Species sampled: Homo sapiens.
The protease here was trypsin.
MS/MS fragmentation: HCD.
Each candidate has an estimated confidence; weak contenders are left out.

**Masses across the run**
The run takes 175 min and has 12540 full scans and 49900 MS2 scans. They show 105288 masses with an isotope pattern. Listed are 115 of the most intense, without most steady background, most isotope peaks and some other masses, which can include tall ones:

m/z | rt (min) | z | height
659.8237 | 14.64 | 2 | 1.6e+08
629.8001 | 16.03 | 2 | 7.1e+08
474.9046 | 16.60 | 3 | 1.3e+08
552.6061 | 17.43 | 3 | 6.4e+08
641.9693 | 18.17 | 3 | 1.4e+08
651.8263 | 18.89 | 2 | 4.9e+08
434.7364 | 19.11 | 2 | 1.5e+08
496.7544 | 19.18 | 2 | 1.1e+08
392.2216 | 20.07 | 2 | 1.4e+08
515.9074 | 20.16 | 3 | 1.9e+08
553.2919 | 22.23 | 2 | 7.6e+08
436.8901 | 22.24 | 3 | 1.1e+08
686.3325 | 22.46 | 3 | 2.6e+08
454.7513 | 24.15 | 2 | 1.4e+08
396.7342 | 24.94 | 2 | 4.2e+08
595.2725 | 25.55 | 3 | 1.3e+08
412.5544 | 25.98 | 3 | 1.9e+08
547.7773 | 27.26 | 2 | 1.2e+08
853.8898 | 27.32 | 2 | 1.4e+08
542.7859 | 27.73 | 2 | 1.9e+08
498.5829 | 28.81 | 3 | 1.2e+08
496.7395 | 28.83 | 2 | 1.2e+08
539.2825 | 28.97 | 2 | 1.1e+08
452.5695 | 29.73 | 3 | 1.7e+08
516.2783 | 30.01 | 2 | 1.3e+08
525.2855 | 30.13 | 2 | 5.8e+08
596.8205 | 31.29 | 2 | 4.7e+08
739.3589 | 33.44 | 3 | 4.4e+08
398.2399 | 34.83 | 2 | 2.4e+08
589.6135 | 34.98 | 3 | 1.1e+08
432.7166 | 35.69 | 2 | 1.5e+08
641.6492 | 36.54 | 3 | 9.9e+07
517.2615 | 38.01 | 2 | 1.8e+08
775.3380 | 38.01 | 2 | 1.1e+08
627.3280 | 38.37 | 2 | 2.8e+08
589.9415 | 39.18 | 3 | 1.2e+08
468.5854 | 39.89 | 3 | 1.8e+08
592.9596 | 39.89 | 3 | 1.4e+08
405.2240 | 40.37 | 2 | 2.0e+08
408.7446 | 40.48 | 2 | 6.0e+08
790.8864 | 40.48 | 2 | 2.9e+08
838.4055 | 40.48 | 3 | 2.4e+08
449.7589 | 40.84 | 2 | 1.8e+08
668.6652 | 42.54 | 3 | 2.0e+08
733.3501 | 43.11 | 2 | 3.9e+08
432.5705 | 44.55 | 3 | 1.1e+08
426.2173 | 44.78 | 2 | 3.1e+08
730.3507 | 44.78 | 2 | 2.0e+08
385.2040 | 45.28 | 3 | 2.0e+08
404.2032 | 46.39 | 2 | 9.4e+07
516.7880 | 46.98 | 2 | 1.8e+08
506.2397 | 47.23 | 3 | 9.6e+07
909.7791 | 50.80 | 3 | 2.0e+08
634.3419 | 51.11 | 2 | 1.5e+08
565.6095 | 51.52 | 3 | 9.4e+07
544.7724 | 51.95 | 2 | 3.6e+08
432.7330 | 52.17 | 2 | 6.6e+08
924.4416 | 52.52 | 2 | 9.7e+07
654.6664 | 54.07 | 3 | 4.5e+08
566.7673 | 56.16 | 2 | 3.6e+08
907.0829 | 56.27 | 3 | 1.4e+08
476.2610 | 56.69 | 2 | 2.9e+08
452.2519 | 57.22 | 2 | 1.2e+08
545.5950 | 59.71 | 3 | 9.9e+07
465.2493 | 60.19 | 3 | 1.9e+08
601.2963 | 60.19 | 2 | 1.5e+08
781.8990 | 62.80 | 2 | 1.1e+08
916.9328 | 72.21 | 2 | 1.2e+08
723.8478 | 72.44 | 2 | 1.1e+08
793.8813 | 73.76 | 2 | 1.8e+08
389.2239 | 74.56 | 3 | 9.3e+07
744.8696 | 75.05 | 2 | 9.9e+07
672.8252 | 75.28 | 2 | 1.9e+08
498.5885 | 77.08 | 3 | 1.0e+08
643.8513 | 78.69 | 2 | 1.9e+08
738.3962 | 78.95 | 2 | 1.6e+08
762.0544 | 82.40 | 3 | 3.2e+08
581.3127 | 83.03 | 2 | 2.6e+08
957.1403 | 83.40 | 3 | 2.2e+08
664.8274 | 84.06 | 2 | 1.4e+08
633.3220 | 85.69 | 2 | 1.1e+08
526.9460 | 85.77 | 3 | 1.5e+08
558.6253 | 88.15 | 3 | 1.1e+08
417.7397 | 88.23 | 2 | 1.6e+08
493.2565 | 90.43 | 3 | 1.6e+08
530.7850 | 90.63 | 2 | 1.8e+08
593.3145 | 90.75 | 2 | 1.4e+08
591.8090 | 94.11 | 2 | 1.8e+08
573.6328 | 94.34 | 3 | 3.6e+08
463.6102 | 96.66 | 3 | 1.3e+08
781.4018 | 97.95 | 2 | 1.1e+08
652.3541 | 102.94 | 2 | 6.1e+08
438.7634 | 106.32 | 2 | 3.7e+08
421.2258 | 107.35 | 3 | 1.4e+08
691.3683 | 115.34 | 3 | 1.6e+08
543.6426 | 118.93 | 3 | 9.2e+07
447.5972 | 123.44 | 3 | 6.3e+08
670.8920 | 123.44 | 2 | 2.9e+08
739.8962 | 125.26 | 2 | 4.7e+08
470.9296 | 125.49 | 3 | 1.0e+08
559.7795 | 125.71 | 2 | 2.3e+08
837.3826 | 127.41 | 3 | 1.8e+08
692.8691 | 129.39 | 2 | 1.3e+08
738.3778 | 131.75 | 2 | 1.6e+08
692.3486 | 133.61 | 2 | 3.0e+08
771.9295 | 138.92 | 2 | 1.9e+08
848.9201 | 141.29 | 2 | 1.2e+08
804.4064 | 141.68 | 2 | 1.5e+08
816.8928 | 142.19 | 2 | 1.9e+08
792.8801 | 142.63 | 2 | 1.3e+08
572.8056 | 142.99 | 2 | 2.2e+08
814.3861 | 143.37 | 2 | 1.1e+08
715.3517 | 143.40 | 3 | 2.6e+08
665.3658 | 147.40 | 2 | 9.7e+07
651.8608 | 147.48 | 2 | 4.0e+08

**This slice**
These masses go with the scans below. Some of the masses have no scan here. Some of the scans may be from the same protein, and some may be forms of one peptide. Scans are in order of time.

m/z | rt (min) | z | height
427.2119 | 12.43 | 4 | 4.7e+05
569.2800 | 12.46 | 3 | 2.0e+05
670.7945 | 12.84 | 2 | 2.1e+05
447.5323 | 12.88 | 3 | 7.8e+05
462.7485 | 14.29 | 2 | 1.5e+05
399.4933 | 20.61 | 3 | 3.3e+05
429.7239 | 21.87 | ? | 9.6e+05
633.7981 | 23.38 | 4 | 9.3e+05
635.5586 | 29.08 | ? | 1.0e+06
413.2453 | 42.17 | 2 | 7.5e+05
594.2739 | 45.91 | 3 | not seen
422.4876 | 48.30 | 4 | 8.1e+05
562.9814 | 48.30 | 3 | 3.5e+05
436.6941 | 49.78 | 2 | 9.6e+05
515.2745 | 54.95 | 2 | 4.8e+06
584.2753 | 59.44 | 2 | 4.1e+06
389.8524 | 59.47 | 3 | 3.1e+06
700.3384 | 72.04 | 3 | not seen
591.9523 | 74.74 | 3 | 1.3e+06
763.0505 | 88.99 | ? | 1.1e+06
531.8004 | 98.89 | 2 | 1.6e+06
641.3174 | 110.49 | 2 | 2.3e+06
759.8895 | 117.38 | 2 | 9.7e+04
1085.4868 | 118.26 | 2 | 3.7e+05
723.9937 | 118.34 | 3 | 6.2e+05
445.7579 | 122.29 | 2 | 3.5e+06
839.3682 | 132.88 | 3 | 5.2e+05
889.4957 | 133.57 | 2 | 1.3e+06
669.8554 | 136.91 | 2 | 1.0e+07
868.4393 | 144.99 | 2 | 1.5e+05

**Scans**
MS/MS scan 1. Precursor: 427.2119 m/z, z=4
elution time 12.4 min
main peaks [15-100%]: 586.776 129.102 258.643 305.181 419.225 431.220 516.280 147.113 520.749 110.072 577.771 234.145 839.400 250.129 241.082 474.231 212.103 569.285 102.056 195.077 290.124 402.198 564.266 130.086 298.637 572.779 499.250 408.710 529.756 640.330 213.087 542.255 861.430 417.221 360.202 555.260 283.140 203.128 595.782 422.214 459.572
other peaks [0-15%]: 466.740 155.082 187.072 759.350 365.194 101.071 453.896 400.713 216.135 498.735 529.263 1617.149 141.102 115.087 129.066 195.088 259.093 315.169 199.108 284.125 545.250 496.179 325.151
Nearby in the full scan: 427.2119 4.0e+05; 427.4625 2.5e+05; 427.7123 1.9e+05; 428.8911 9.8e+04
Fragment ions: 147.113 = y1 +K | 234.145 = y2 +S | 305.181 = y3 +A | 419.225 = y4 +N | 516.280 = y5 +P | 258.643 = y5^2 | 640.330 = y12^2 | 459.572 = y13^3 +P | 259.093 = b2 +EE | 595.782 = b11^2 | 129.102 = y1-H2O | 130.086 = y1-NH3 | 216.135 = y2-H2O | 402.198 = y4-NH3 | 499.250 = y5-NH3 | 250.129 = y5-NH3^2 | 241.082 = b2-H2O | 759.350 = b7-H2O | 529.756 = b10-H2O^2 | 586.776 = b11-H2O^2 | 102.056 = a1 | 155.082 = int PG | 195.088 = int GH | 199.108 = int PT | 212.103 = int NP | 283.140 = int PNA | 110.072 = Imm-H
Proposed peptides: {"EEAPGHRPTTNPNASK": "confident, 99%"}
Source protein: Cysteine and glycine-rich protein 1 (CSRP1, P21291)

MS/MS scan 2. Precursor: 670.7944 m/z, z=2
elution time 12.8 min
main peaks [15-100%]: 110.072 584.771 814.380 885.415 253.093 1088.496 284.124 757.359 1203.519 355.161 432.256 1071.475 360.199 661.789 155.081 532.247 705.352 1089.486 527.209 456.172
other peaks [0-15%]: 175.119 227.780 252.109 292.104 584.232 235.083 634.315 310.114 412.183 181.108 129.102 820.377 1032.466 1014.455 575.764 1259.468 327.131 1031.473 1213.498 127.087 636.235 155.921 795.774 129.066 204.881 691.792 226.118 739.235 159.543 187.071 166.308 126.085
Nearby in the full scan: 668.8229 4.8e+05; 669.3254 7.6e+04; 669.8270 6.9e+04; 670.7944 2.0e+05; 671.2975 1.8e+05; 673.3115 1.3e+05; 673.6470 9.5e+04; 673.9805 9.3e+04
Fragment ions: 175.119 = y1 +R | 360.199 = y3 +QG | 532.247 = y5 +GD | 757.359 = y7 +PQ | 814.380 = y8 +G | 885.415 = y9 +A | 1014.455 = y10 +E | 1071.475 = y11 +G | 584.771 = y12^2 +P | 327.131 = b4 | 456.172 = b5 +E | 527.209 = b6 +A | 584.232 = b7 +G | 575.764 = y12-H2O^2 | 661.789 = parent-H2O^2 | 127.087 = int PG-CO | 129.066 = int AG | 155.081 = int PG | 187.071 = int GE | 226.118 = int PQ | 284.124 = int PGE | 355.161 = int PGEA | 412.183 = int PGEAG
Proposed peptides: {"GDPGEAGPQGDQGR": "confident, 99%"}
Source protein: Collagen alpha-1(VI) chain (COL6A1, P12109)

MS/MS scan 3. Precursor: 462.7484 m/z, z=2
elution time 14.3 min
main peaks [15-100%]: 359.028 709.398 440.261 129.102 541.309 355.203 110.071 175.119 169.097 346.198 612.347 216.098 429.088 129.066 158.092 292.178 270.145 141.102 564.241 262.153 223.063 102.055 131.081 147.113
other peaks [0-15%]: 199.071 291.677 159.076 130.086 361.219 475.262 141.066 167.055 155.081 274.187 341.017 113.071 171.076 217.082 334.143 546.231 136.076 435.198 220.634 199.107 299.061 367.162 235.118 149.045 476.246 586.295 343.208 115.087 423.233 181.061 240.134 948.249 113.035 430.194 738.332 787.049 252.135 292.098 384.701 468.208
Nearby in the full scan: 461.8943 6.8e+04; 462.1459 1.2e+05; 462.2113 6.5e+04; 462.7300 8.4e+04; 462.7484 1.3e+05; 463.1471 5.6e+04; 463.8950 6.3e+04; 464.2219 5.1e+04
Fragment ions: 175.119 = y1 +R | 343.208 = y3 +PA | 440.261 = y4 +P | 220.634 = y4^2 | 541.309 = y5 +T | 612.347 = y6 +A | 709.398 = y7 +P | 355.203 = y7^2 | 216.098 = b2 +TN | 158.092 = y1-NH3 | 423.233 = y4-NH3 | 262.153 = y5-H2O^2 | 346.198 = y7-H2O^2 | 199.071 = b2-NH3 | 367.162 = b4-NH3 | 468.208 = b5-NH3 | 252.135 = int PAT-H2O | 270.145 = int PAT
Proposed peptides: {"TNPATPPAR": "confident, 99%"}
Source protein: PiggyBac transposable element-derived protein 5 (PGBD5, Q8N414)

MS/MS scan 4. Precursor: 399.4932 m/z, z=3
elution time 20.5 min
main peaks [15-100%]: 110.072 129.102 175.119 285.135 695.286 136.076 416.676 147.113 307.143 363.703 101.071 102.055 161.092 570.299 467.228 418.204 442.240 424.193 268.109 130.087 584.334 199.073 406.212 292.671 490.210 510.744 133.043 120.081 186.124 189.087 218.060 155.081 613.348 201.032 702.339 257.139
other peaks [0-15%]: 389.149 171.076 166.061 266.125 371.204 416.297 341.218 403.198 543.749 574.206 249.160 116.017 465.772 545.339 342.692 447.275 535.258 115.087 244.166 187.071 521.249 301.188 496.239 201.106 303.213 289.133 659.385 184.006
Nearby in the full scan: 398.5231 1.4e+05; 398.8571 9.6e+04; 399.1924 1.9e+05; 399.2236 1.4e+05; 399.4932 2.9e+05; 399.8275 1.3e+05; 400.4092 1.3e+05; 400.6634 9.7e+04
Fragment ions: 147.113 = y1 +K | 307.143 = y2 +C(cam) | 406.212 = y3 +V | 535.258 = y4 +E | 695.286 = y5 +C(cam) | 416.676 = y6^2 +H | 490.210 = y7^2 +F | 218.060 = b2 +GC(cam) | 129.102 = y1-H2O | 130.087 = y1-NH3 | 289.133 = y2-H2O | 389.149 = int C(cam)EV | 574.206 = int FHC(cam)E | 102.055 = Imm-E | 110.072 = Imm-H | 120.081 = Imm-F | 133.043 = Imm-C(cam)
Proposed peptides: {"GC(cam)FHC(cam)EVC(cam)K": "confident, 99%"}
Source protein: Isoform 2 of Nebulette (NEBL, O76041-2)

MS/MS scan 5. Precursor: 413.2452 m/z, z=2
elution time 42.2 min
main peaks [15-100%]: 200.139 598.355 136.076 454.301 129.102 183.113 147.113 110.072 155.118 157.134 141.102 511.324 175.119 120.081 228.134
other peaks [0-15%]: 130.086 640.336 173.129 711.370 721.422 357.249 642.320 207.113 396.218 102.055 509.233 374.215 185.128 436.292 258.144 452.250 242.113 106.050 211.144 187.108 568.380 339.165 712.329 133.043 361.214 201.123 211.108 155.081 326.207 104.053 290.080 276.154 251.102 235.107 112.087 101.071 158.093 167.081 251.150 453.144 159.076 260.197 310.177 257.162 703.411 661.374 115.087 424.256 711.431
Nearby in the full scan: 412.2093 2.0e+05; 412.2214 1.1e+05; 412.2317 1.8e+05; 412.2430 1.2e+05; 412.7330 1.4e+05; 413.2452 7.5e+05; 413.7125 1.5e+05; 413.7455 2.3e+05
Fragment ions: nothing assigned
Proposed peptides: unknown

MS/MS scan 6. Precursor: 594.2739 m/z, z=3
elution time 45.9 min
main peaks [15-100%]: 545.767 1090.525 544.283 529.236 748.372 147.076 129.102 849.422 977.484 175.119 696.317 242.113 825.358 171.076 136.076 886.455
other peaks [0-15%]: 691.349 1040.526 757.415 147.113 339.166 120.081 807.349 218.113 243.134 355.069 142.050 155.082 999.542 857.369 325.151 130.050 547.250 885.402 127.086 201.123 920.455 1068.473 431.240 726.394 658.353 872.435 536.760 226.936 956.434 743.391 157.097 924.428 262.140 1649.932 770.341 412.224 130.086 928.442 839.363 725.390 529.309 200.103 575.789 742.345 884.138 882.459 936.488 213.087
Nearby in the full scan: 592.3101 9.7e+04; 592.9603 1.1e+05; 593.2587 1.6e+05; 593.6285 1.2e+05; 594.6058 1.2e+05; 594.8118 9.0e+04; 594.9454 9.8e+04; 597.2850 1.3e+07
Fragment ions: 147.113 = y1 +K | 262.140 = y2 +D | 696.317 = y6 | 825.358 = y7 +E | 924.428 = y8 +V | 1068.473 = y10 +GS | 529.236 = b4 | 770.341 = b7 +PSG | 857.369 = b8 +S | 956.434 = b9 +V | 129.102 = y1-H2O | 130.086 = y1-NH3 | 807.349 = y7-H2O | 839.363 = b8-H2O | 742.345 = a7 | 928.442 = a9 | 120.081 = Imm-F
Proposed peptides: {"RDEQPSGSVETGFEDK": "fairly confident, 90%"}
Source protein: Poly(A) RNA polymerase, mitochondrial (MTPAP, Q9NVV4)

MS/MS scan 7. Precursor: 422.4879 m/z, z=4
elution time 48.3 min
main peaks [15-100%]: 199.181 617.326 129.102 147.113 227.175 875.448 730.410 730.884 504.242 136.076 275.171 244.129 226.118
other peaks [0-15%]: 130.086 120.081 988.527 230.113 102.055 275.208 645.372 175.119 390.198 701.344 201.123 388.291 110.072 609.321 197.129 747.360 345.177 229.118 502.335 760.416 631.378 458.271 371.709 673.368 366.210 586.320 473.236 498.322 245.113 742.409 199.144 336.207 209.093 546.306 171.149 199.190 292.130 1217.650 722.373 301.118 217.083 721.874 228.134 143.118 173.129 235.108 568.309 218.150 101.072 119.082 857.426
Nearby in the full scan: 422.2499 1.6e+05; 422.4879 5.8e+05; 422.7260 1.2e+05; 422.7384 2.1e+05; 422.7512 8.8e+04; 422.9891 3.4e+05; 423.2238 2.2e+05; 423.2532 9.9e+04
Fragment ions: 147.113 = y1 +K | 275.208 = y2 +K | 388.291 = y3 +L | 502.335 = y4 +N | 631.378 = y5 +E | 760.416 = y6 +E | 875.448 = y7 +D | 988.527 = y8 +L | 1217.650 = y10 +TQ | 609.321 = y10^2 | 673.368 = y11^2 +K | 730.884 = y12^2 +D | 227.175 = b2 +II | 129.102 = y1-H2O | 130.086 = y1-NH3 | 742.409 = y6-H2O | 371.709 = y6-H2O^2 | 721.874 = y12-H2O^2 | 722.373 = y12-NH3^2 | 199.181 = a2 | 345.177 = int DKT | 473.236 = int DKTQ | 101.072 = Imm-Q | 102.055 = Imm-E
Proposed peptides: {"IIDKTQLDEENLKK": "confident, 99%"}
Source protein: Serine/threonine-protein kinase SIK3 (SIK3, Q9Y2K2)

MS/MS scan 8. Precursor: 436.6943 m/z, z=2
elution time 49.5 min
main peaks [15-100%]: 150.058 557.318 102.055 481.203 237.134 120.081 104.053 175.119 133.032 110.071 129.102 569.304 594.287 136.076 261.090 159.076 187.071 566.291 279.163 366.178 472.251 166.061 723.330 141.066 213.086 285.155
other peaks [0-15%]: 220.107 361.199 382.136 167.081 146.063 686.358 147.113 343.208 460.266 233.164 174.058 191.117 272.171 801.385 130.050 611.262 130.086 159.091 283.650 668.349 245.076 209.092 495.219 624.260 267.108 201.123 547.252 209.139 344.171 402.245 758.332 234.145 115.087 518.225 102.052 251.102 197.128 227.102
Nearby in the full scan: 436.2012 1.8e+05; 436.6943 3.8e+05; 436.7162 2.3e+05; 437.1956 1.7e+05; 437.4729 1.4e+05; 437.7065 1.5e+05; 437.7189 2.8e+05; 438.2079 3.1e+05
Fragment ions: nothing assigned
Proposed peptides: no confident match

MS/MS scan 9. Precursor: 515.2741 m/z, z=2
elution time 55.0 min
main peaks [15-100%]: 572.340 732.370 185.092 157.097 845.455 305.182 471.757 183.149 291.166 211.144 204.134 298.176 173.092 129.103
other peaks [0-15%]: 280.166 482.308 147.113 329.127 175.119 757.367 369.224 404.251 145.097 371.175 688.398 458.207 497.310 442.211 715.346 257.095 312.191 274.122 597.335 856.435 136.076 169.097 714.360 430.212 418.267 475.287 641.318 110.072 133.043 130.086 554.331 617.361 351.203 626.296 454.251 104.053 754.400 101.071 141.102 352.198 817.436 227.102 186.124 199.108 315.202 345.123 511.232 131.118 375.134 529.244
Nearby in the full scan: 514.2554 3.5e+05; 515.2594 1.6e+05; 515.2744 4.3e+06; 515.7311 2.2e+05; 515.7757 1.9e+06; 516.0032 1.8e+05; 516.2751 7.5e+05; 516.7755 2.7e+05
Fragment ions: 147.113 = y1 +K | 204.134 = y2 +G | 291.166 = y3 +S | 404.251 = y4 +L | 475.287 = y5 +A | 572.340 = y6 +P | 732.370 = y7 +C(cam) | 845.455 = y8 +I | 471.757 = y9^2 +P | 185.092 = b2 +SP | 298.176 = b3 +I | 458.207 = b4 +C(cam) | 626.296 = b6 +PA | 129.103 = y1-H2O | 130.086 = y1-NH3 | 186.124 = y2-H2O | 554.331 = y6-H2O | 714.360 = y7-H2O | 715.346 = y7-NH3 | 280.166 = b3-H2O | 157.097 = a2 | 430.212 = a4 | 141.102 = int PA-CO | 169.097 = int PA | 183.149 = int PI-CO | 211.144 = int PI | 274.122 = int IC(cam) | 329.127 = int C(cam)PA | 371.175 = int PIC(cam) | 442.211 = int IC(cam)PA | 133.043 = Imm-C(cam)
Proposed peptides: {"SPIC(cam)PALSGK": "confident, 99%"}
Source protein: NAD-dependent protein deacylase sirtuin-5, mitochondrial (SIRT5, Q9NXA8)

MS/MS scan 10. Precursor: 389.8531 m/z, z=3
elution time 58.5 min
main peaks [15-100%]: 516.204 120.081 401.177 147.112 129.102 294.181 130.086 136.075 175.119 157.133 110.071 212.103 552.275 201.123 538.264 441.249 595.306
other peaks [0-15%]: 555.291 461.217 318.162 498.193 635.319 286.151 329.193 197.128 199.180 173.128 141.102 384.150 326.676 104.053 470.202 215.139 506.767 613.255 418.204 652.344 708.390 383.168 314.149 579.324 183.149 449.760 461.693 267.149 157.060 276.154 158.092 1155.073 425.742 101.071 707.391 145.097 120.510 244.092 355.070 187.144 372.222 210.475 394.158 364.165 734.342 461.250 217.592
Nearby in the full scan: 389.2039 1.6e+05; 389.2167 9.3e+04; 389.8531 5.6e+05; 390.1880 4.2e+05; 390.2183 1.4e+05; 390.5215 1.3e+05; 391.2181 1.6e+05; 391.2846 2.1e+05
Fragment ions: 147.112 = y1 +K | 294.181 = y2 +F | 441.249 = y3 +F | 555.291 = y4 +N | 652.344 = y5 +P | 326.676 = y5^2 | 286.151 = b2 +RE | 401.177 = b3 +D | 516.204 = b4 +D | 613.255 = b5 +P | 129.102 = y1-H2O | 130.086 = y1-NH3 | 538.264 = y4-NH3 | 635.319 = y5-NH3 | 318.162 = y5-NH3^2 | 383.168 = b3-H2O | 384.150 = b3-NH3 | 498.193 = b4-H2O | 212.103 = int PN | 120.081 = Imm-F
Proposed peptides: {"REDDPNFFK": "confident, 99%"}
Source protein: Glutamate dehydrogenase 1, mitochondrial (GLUD1, P00367) (or a close relative)

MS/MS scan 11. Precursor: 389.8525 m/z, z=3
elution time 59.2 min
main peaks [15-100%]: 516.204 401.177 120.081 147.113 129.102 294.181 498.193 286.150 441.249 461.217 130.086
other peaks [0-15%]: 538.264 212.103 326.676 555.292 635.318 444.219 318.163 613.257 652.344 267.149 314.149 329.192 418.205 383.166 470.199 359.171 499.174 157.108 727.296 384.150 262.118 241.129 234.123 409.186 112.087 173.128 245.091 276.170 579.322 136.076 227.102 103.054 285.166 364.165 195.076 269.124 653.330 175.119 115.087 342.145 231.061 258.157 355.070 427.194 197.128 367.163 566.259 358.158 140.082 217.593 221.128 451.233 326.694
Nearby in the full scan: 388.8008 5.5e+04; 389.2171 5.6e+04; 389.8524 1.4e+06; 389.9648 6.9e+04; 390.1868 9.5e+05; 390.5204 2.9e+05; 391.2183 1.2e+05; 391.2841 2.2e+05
The same precursor as scan 10. Recurring here: that scan's b4, b5, y1, y2, y3, y4, y5 and y5^2.
Fragment ions: 147.113 = y1 +K | 294.181 = y2 +F | 441.249 = y3 +F | 221.128 = y3^2 | 555.292 = y4 +N | 652.344 = y5 +P | 326.676 = y5^2 | 286.150 = b2 +RE | 401.177 = b3 +D | 516.204 = b4 +D | 613.257 = b5 +P | 727.296 = b6 +N | 129.102 = y1-H2O | 130.086 = y1-NH3 | 276.170 = y2-H2O | 538.264 = y4-NH3 | 635.318 = y5-NH3 | 318.163 = y5-NH3^2 | 269.124 = b2-NH3 | 383.166 = b3-H2O | 384.150 = b3-NH3 | 498.193 = b4-H2O | 499.174 = b4-NH3 | 258.157 = a2 | 212.103 = int PN | 231.061 = int DD | 234.123 = int NF-CO | 262.118 = int NF | 359.171 = int PNF | 409.186 = int NFF | 112.087 = Imm-R-NH3 | 120.081 = Imm-F
Proposed peptides: {"REDDPNFFK": "confident, 99%"}
Source protein: Glutamate dehydrogenase 1, mitochondrial (GLUD1, P00367) (or a close relative)

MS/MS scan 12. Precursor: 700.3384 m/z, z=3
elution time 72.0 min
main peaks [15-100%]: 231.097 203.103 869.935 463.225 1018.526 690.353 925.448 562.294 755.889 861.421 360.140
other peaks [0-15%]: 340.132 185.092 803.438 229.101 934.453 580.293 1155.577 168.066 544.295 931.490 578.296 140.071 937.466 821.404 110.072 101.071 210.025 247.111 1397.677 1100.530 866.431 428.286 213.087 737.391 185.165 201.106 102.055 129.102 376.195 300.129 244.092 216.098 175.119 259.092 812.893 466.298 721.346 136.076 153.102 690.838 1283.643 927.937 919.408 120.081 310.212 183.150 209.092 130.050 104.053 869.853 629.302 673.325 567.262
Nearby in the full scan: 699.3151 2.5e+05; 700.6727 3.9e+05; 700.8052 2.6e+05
Fragment ions: 175.119 = y1 +R | 376.195 = y3 +SN | 463.225 = y4 +S | 562.294 = y5 +V | 690.353 = y6 +Q | 803.438 = y7 +L | 931.490 = y8 +Q | 1018.526 = y9 +S | 1155.577 = y10 +H | 578.296 = y10^2 | 1283.643 = y11 +Q | 1397.677 = y12 +N | 755.889 = y13^2 +L | 821.404 = y14^2 +M | 869.935 = y15^2 +P | 580.293 = y15^3 | 934.453 = y16^2 +E | 231.097 = b2 +TE | 360.140 = b3 +E | 673.325 = y6-NH3 | 690.838 = y12-NH3^2 | 812.893 = y14-NH3^2 | 861.421 = y15-NH3^2 | 925.448 = y16-H2O^2 | 213.087 = b2-H2O | 203.103 = a2 | 201.106 = int PM-CO | 216.098 = int SQ | 229.101 = int PM | 259.092 = int EE | 721.346 = int PMLNQH | 101.071 = Imm-Q | 102.055 = Imm-E | 104.053 = Imm-M | 110.072 = Imm-H
Proposed peptides: {"TEEPMLNQHSQLQVSSNR at M+1": "confident, 99%"}
Source protein: Prickle-like protein 2 (PRICKLE2, Q7Z3G6)

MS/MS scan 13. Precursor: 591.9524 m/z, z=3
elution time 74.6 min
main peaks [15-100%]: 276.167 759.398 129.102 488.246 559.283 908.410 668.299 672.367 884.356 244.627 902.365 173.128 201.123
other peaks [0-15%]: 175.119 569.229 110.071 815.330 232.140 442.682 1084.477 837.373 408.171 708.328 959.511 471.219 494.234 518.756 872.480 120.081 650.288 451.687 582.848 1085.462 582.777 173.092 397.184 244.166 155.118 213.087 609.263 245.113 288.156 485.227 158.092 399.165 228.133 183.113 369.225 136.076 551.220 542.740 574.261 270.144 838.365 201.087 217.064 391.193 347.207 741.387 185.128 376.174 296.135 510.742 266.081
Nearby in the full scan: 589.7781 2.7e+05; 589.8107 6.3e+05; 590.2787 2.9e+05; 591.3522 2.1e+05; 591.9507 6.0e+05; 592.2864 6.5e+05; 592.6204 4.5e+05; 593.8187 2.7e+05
Fragment ions: nothing assigned
Proposed peptides: no peptide assigned

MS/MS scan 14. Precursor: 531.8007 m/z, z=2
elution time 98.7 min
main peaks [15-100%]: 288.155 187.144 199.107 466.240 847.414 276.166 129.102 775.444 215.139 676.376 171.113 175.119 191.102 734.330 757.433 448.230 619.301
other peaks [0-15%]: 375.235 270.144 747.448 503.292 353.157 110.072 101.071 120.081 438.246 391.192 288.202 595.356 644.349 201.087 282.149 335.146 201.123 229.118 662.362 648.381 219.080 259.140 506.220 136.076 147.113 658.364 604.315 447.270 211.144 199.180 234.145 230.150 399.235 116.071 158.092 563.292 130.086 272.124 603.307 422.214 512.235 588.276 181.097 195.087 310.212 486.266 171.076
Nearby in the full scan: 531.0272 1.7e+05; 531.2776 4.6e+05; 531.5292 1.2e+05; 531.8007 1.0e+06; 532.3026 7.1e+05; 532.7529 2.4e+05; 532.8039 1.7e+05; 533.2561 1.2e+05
Fragment ions: 191.102 = y2 +TA | 288.155 = y3 +P | 195.087 = b2 +HG | 353.157 = b4 +GT | 466.240 = b5 +I | 563.292 = b6 +P | 282.149 = b6^2 | 676.376 = b7 +I | 775.444 = b8 +V | 270.144 = y3-H2O | 335.146 = b4-H2O | 448.230 = b5-H2O | 658.364 = b7-H2O | 757.433 = b8-H2O | 438.246 = a5 | 648.381 = a7 | 747.448 = a8 | 310.212 = int PIV | 110.072 = Imm-H
Proposed peptides: {"HGGTIPIVPTA": "confident, 99%"}
Source protein: Glutamate dehydrogenase 1, mitochondrial (GLUD1, P00367) (or a close relative)

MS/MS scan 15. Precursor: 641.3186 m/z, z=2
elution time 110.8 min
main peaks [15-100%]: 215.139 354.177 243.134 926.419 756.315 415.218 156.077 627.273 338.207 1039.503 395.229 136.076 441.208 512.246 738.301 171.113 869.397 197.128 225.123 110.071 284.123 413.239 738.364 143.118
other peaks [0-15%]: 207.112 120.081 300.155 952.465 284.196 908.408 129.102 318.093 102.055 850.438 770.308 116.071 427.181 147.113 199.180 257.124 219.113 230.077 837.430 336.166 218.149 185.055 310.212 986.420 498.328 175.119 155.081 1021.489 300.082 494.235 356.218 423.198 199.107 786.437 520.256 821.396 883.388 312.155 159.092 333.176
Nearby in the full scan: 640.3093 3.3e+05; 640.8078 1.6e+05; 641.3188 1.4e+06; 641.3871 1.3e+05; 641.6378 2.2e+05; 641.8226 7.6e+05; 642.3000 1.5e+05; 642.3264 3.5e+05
Fragment ions: 156.077 = y1 +H | 257.124 = y2 +T | 354.177 = y3 +P | 441.208 = y4 +S | 512.246 = y5 +A | 627.273 = y6 +D | 756.315 = y7 +E | 869.397 = y8 +L | 926.419 = y9 +G | 1039.503 = y10 +L | 520.256 = y10^2 | 243.134 = b2 +EL | 356.218 = b3 +L | 413.239 = b4 +G | 336.166 = y3-H2O | 423.198 = y4-H2O | 494.235 = y5-H2O | 738.301 = y7-H2O | 908.408 = y9-H2O | 1021.489 = y10-H2O | 225.123 = b2-H2O | 338.207 = b3-H2O | 395.229 = b4-H2O | 102.055 = a1 | 215.139 = a2 | 143.118 = int LG-CO | 171.113 = int LG | 199.107 = int PT | 284.196 = int LLG | 300.155 = int GLE | 110.071 = Imm-H
Proposed peptides: {"ELLGLEDASPTH": "confident, 99%"}
Source protein: PiggyBac transposable element-derived protein 5 (PGBD5, Q8N414)

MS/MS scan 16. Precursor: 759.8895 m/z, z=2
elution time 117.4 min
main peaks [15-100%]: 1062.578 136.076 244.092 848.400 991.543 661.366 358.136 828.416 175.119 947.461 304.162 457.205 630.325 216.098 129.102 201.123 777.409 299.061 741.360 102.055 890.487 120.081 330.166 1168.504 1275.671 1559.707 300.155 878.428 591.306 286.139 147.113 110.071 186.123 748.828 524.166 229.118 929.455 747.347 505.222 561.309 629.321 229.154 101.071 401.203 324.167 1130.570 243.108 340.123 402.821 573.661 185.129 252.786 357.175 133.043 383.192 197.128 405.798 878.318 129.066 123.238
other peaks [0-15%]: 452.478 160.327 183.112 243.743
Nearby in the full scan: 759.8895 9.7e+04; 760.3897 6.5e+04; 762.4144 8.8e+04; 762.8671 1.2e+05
Fragment ions: 175.119 = y1 +R | 304.162 = y2 +E | 591.306 = y5 +SSL | 777.409 = y7 +SV | 890.487 = y8 +L | 991.543 = y9 +T | 1062.578 = y10 +A | 244.092 = b2 +NE | 358.136 = b3 +N | 457.205 = b4 +V | 340.123 = b3-H2O | 216.098 = a2 | 330.166 = int SLE | 102.055 = Imm-E
Proposed peptides: {"NENVATLSVSSLER": "confident, 99%"}
Source protein: Adhesion G protein-coupled receptor B1 (ADGRB1, O14514)

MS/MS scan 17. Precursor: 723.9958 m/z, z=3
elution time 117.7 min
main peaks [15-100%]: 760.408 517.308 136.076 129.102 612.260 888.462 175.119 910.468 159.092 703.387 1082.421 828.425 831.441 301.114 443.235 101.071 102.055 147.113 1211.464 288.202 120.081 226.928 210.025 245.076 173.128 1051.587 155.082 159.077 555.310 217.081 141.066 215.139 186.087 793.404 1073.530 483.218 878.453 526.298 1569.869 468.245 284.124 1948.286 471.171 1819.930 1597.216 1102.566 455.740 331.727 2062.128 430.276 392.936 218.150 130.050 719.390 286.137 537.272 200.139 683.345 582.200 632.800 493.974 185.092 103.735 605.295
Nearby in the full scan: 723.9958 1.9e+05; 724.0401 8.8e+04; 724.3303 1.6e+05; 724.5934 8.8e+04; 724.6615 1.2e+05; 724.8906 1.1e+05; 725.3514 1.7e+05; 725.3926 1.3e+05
Fragment ions: 175.119 = y1 +R | 288.202 = y2 +L | 430.276 = y4 +AA | 517.308 = y5 +S | 703.387 = y6 +W | 760.408 = y7 +G | 831.441 = y8 +A | 888.462 = y9 +G | 284.124 = b3 +APD | 483.218 = b5 +AQ | 612.260 = b6 +E | 1082.421 = b10 | 1211.464 = b11 +E | 186.087 = int GAG | 471.171 = int PEED | 101.071 = Imm-Q | 102.055 = Imm-E | 159.092 = Imm-W
Proposed peptides: {"APDAQEPEEDEAGAGWSAALR": "confident, 99%"}
Source protein: PiggyBac transposable element-derived protein 5 (PGBD5, Q8N414)

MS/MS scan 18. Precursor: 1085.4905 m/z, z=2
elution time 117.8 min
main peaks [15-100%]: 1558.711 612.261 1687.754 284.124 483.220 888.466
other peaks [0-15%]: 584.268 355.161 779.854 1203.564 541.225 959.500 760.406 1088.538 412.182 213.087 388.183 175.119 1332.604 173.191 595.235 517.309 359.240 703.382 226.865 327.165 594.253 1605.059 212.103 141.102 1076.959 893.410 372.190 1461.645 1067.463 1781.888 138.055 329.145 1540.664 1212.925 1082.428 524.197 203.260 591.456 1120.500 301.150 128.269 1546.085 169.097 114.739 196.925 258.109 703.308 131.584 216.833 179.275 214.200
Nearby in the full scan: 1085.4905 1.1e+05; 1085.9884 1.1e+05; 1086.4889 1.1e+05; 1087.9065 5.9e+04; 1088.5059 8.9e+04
The same neutral mass as scan 17, in a different charge state and at about the same time. Shared peaks include that scan's b5, b6, b10, y1, y5, y6, y7 and y9.
Fragment ions: 175.119 = y1 +R | 359.240 = y3 +AL | 517.309 = y5 +SA | 703.382 = y6 +W | 760.406 = y7 +G | 888.466 = y9 +GA | 959.500 = y10 +A | 1088.538 = y11 +E | 1203.564 = y12 +D | 1332.604 = y13 +E | 1461.645 = y14 +E | 1558.711 = y15 +P | 779.854 = y15^2 | 1687.754 = y16 +E | 169.097 = b2 +AP | 284.124 = b3 +D | 355.161 = b4 +A | 483.220 = b5 +Q | 612.261 = b6 +E | 1082.428 = b10 | 594.253 = b6-H2O | 595.235 = b6-NH3 | 141.102 = a2 | 327.165 = a4 | 584.268 = a6 | 1076.959 = parent-NH3^2 | 213.087 = int PD | 258.109 = int QE | 329.145 = int AQE | 412.182 = int PDAQ | 541.225 = int PDAQE
Proposed peptides: {"APDAQEPEEDEAGAGWSAALR": "confident, 99%"}
Source protein: PiggyBac transposable element-derived protein 5 (PGBD5, Q8N414)

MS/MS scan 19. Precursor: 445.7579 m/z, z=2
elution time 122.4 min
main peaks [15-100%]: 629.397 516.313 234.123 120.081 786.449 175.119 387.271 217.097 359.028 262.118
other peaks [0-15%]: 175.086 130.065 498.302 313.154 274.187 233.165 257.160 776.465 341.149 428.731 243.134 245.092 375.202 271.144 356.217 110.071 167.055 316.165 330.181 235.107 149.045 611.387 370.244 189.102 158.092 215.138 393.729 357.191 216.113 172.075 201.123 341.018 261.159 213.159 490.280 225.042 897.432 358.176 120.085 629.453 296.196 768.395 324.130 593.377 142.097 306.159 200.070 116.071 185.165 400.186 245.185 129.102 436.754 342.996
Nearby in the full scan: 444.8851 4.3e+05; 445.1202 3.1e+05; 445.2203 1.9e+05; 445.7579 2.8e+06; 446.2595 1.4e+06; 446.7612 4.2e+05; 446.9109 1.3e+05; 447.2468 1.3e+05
Fragment ions: 175.119 = y1 +R | 274.187 = y2 +V | 387.271 = y3 +L | 516.313 = y4 +E | 629.397 = y5 +I | 776.465 = y6 +F | 262.118 = b2 +NF | 375.202 = b3 +I | 158.092 = y1-NH3 | 257.160 = y2-NH3 | 370.244 = y3-NH3 | 498.302 = y4-H2O | 611.387 = y5-H2O | 245.092 = b2-NH3 | 357.191 = b3-H2O | 358.176 = b3-NH3 | 234.123 = a2 | 436.754 = parent-H2O^2 | 185.165 = int LV-CO | 213.159 = int LV | 215.138 = int IE-CO | 233.165 = int FI-CO | 243.134 = int IE | 261.159 = int FI | 356.217 = int IEL | 120.081 = Imm-F
Proposed peptides: {"NFIELVR": "confident, 99%"}
Source protein: Solute carrier family 12 member 5 (SLC12A5, Q9H2X9)

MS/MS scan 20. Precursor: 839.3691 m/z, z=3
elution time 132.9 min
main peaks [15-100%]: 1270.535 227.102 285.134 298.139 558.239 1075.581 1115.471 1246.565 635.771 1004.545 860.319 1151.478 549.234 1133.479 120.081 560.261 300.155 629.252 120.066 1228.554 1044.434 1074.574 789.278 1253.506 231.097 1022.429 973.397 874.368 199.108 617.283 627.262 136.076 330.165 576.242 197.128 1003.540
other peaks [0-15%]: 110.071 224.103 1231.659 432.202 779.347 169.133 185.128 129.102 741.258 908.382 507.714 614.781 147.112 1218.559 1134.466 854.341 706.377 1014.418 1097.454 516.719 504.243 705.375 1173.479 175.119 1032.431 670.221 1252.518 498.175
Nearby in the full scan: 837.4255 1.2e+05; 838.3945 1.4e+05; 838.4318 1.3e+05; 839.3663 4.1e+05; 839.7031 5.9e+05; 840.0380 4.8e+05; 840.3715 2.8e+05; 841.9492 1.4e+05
Fragment ions: 120.066 = y1 +T | 629.252 = y5 | 789.278 = y6 +C(cam) | 860.319 = y7 +A | 973.397 = y8 +L | 1044.434 = y9 +A | 1173.479 = y10 +E | 1270.535 = y11 +P | 635.771 = y11^2 | 285.134 = b2 +FH | 432.202 = b3 +F | 560.261 = b4 +Q | 617.283 = b5 +G | 874.368 = b7 +PC(cam) | 1032.431 = b9 +GT | 516.719 = b9^2 | 1133.479 = b10 +T | 1246.565 = b11 +L | 231.097 = y2-H2O | 1252.518 = y11-H2O | 1253.506 = y11-NH3 | 627.262 = y11-NH3^2 | 1014.418 = b9-H2O | 507.714 = b9-H2O^2 | 1115.471 = b10-H2O | 558.239 = b10-H2O^2 | 1228.554 = b11-H2O | 614.781 = b11-H2O^2 | 185.128 = int AL | 199.108 = int PE-CO | 227.102 = int PE | 298.139 = int PEA | 498.175 = int AC(cam)HE | 110.071 = Imm-H | 120.081 = Imm-F
Proposed peptides: {"FHFQGPC(cam)GTTLPEALAC(cam)HENET": "confident, 99%"}
Source protein: NAD-dependent protein deacylase sirtuin-5, mitochondrial (SIRT5, Q9NXA8)

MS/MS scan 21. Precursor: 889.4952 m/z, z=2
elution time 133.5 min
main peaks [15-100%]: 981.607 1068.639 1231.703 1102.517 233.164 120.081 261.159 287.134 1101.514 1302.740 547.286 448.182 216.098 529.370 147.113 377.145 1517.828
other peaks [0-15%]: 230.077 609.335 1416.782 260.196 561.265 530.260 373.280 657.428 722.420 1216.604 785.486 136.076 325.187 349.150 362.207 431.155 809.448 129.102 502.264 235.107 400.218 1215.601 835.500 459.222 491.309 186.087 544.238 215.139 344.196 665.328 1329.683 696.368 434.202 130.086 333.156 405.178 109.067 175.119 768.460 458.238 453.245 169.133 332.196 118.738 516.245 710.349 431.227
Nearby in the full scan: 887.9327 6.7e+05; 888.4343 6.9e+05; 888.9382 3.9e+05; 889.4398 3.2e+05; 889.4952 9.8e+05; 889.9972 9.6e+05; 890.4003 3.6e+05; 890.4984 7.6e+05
Fragment ions: 147.113 = y1 +K | 260.196 = y2 +I | 373.280 = y3 +I | 529.370 = y5 +GV | 657.428 = y6 +Q | 785.486 = y7 +Q | 981.607 = y9 +PV | 491.309 = y9^2 | 1068.639 = y10 +S | 1231.703 = y11 +Y | 1302.740 = y12 +A | 1416.782 = y13 +N | 1517.828 = y14 +T | 261.159 = b2 +FL | 362.207 = b3 +T | 547.286 = b5 +NA | 710.349 = b6 +Y | 129.102 = y1-H2O | 130.086 = y1-NH3 | 768.460 = y7-NH3 | 344.196 = b3-H2O | 458.238 = b4-H2O | 459.222 = b4-NH3 | 530.260 = b5-NH3 | 233.164 = a2 | 186.087 = int NA | 215.139 = int LT | 216.098 = int TN | 235.107 = int AY | 287.134 = int TNA | 325.187 = int PVQ | 349.150 = int NAY | 400.218 = int LTNA | 453.245 = int PVQQ | 609.335 = int PVQQGV | 120.081 = Imm-F | 136.076 = Imm-Y
Proposed peptides: {"FLTNAYSPVQQGVIIK": "confident, 99%"}
Source protein: PiggyBac transposable element-derived protein 5 (PGBD5, Q8N414)
Probable co-eluting peptide: DNFALIPEGTNGIEER (2+, m/z 887.93): 175.119 = y1 | 230.077 = b2 | 377.145 = b3 | 448.182 = b4 | 561.265 = b5 | 1101.514 = y10

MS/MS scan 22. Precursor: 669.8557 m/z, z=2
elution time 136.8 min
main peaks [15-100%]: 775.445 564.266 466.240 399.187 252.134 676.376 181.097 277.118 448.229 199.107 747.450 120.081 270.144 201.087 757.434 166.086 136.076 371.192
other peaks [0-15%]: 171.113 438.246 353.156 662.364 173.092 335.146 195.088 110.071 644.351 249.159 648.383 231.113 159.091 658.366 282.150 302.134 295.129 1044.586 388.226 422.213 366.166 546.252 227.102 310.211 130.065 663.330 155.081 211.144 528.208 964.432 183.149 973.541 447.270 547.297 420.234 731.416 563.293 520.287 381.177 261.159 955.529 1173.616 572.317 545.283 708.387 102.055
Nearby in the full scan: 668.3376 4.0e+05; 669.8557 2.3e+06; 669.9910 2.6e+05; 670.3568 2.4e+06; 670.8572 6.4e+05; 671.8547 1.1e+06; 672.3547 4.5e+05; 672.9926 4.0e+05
Compared with scan 14, this peptide measures about 276.11 Da heavier. Shared peaks include scan 14's b2, b4, b5, b6, b6^2, b7 and b8. Moved by the same mass: that scan's y3 to 564.266 (y5 here).
Fragment ions: 166.086 = y1 +F | 295.129 = y2 +E | 366.166 = y3 +A | 564.266 = y5 +PT | 663.330 = y6 +V | 195.088 = b2 +HG | 353.156 = b4 +GT | 466.240 = b5 +I | 563.293 = b6 +P | 282.150 = b6^2 | 676.376 = b7 +I | 775.445 = b8 +V | 388.226 = b8^2 | 973.541 = b10 +PT | 1044.586 = b11 +A | 1173.616 = b12 +E | 277.118 = y2-H2O | 546.252 = y5-H2O | 335.146 = b4-H2O | 448.229 = b5-H2O | 545.283 = b6-H2O | 658.366 = b7-H2O | 757.434 = b8-H2O | 955.529 = b10-H2O | 438.246 = a5 | 648.383 = a7 | 747.450 = a8 | 155.081 = int TA-H2O | 171.113 = int PT-CO | 173.092 = int TA | 181.097 = int PT-H2O | 183.149 = int IP-CO | 199.107 = int PT | 201.087 = int AE | 211.144 = int IP | 252.134 = int PTA-H2O | 270.144 = int PTA | 302.134 = int TAE | 310.211 = int PIV | 399.187 = int PTAE | 102.055 = Imm-E | 110.071 = Imm-H | 120.081 = Imm-F
Proposed peptides: {"HGGTIPIVPTAEF": "confident, 99%"}
Source protein: Glutamate dehydrogenase 1, mitochondrial (GLUD1, P00367) (or a close relative)

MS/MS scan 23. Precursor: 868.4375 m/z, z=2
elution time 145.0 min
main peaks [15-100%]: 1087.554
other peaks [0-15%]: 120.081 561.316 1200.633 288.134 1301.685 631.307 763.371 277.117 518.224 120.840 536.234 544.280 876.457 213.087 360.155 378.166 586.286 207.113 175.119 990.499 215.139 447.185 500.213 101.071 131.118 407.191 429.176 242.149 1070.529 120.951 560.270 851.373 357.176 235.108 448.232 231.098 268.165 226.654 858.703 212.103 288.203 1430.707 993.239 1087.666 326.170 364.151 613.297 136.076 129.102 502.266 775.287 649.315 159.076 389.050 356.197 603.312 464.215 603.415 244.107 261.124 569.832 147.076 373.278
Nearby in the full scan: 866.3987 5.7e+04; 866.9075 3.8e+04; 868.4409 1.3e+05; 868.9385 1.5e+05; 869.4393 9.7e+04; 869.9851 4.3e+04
Fragment ions: 175.119 = y1 +R | 288.203 = y2 +L | 448.232 = y3 +C(cam) | 561.316 = y4 +L | 763.371 = y6 +SD | 876.457 = y7 +I | 990.499 = y8 +N | 1087.554 = y9 +P | 544.280 = y9^2 | 1200.633 = y10 +L | 1301.685 = y11 +T | 159.076 = b2 +AS | 536.234 = b5 +FET | 649.315 = b6 +L | 1070.529 = y9-NH3 | 288.134 = b3-H2O | 518.224 = b5-H2O | 631.307 = b6-H2O | 207.113 = int SF-CO | 212.103 = int PN | 213.087 = int ET-H2O | 215.139 = int TL | 231.098 = int ET | 235.108 = int SF | 277.117 = int FE | 360.155 = int FET-H2O | 364.151 = int SFE | 378.166 = int FET | 120.081 = Imm-F
Proposed peptides: {"ASFETLPNISDLC(cam)LR": "confident, 99%"}
Source protein: Mitochondrial fission regulator 1-like (MTFR1L, Q9H019)

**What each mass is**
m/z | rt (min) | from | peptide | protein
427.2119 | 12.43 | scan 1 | EEAPGHRPTTNPNASK | CSRP1
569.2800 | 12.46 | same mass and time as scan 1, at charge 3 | EEAPGHRPTTNPNASK | CSRP1
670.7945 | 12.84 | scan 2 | GDPGEAGPQGDQGR | COL6A1
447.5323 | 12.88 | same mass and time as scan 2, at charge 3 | GDPGEAGPQGDQGR | COL6A1
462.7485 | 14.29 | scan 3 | TNPATPPAR | PGBD5
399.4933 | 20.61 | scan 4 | GC(cam)FHC(cam)EVC(cam)K | NEBL
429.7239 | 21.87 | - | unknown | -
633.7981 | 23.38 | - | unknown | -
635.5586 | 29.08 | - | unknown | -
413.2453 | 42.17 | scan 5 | unknown | -
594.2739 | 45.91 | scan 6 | RDEQPSGSVETGFEDK | MTPAP
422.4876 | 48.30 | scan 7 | IIDKTQLDEENLKK | SIK3
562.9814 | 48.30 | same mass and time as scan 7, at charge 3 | IIDKTQLDEENLKK | SIK3
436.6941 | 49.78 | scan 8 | unknown | -
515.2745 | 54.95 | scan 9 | SPIC(cam)PALSGK | SIRT5
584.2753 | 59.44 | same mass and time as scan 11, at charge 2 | REDDPNFFK | GLUD1 (or a close relative)
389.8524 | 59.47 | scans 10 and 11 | REDDPNFFK | GLUD1 (or a close relative)
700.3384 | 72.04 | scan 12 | TEEPMLNQHSQLQVSSNR at M+1 | PRICKLE2
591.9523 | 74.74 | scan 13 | unknown | -
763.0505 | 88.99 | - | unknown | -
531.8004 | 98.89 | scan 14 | HGGTIPIVPTA | GLUD1 (or a close relative)
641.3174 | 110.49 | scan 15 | ELLGLEDASPTH | PGBD5
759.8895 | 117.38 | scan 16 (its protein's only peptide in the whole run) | NENVATLSVSSLER | ADGRB1 (rests on one peptide)
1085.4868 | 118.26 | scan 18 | APDAQEPEEDEAGAGWSAALR | PGBD5
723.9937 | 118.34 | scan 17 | APDAQEPEEDEAGAGWSAALR | PGBD5
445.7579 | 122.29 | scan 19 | NFIELVR | SLC12A5
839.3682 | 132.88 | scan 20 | FHFQGPC(cam)GTTLPEALAC(cam)HENET | SIRT5
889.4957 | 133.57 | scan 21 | FLTNAYSPVQQGVIIK | PGBD5
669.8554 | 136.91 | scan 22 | HGGTIPIVPTAEF | GLUD1 (or a close relative)
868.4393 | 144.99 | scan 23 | ASFETLPNISDLC(cam)LR | MTFR1L

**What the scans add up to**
- Scans 3, 15, 17, 18 and 21: 4 peptides of PiggyBac transposable element-derived protein 5 (PGBD5, Q8N414). These scans cover residues 79-99, 382-390, 414-429 and 513-524 of its 524 residues.
- Scans 9 and 20: 2 peptides of NAD-dependent protein deacylase sirtuin-5, mitochondrial (SIRT5, Q9NXA8). These scans cover residues 178-187 and 287-308 of its 310 residues.
- Scans 10, 11, 14 and 22: 3 peptides of Glutamate dehydrogenase 1, mitochondrial (GLUD1, P00367). These scans cover residues 60-68 and 481-493 of its 558 residues. Each could also come from a close relative.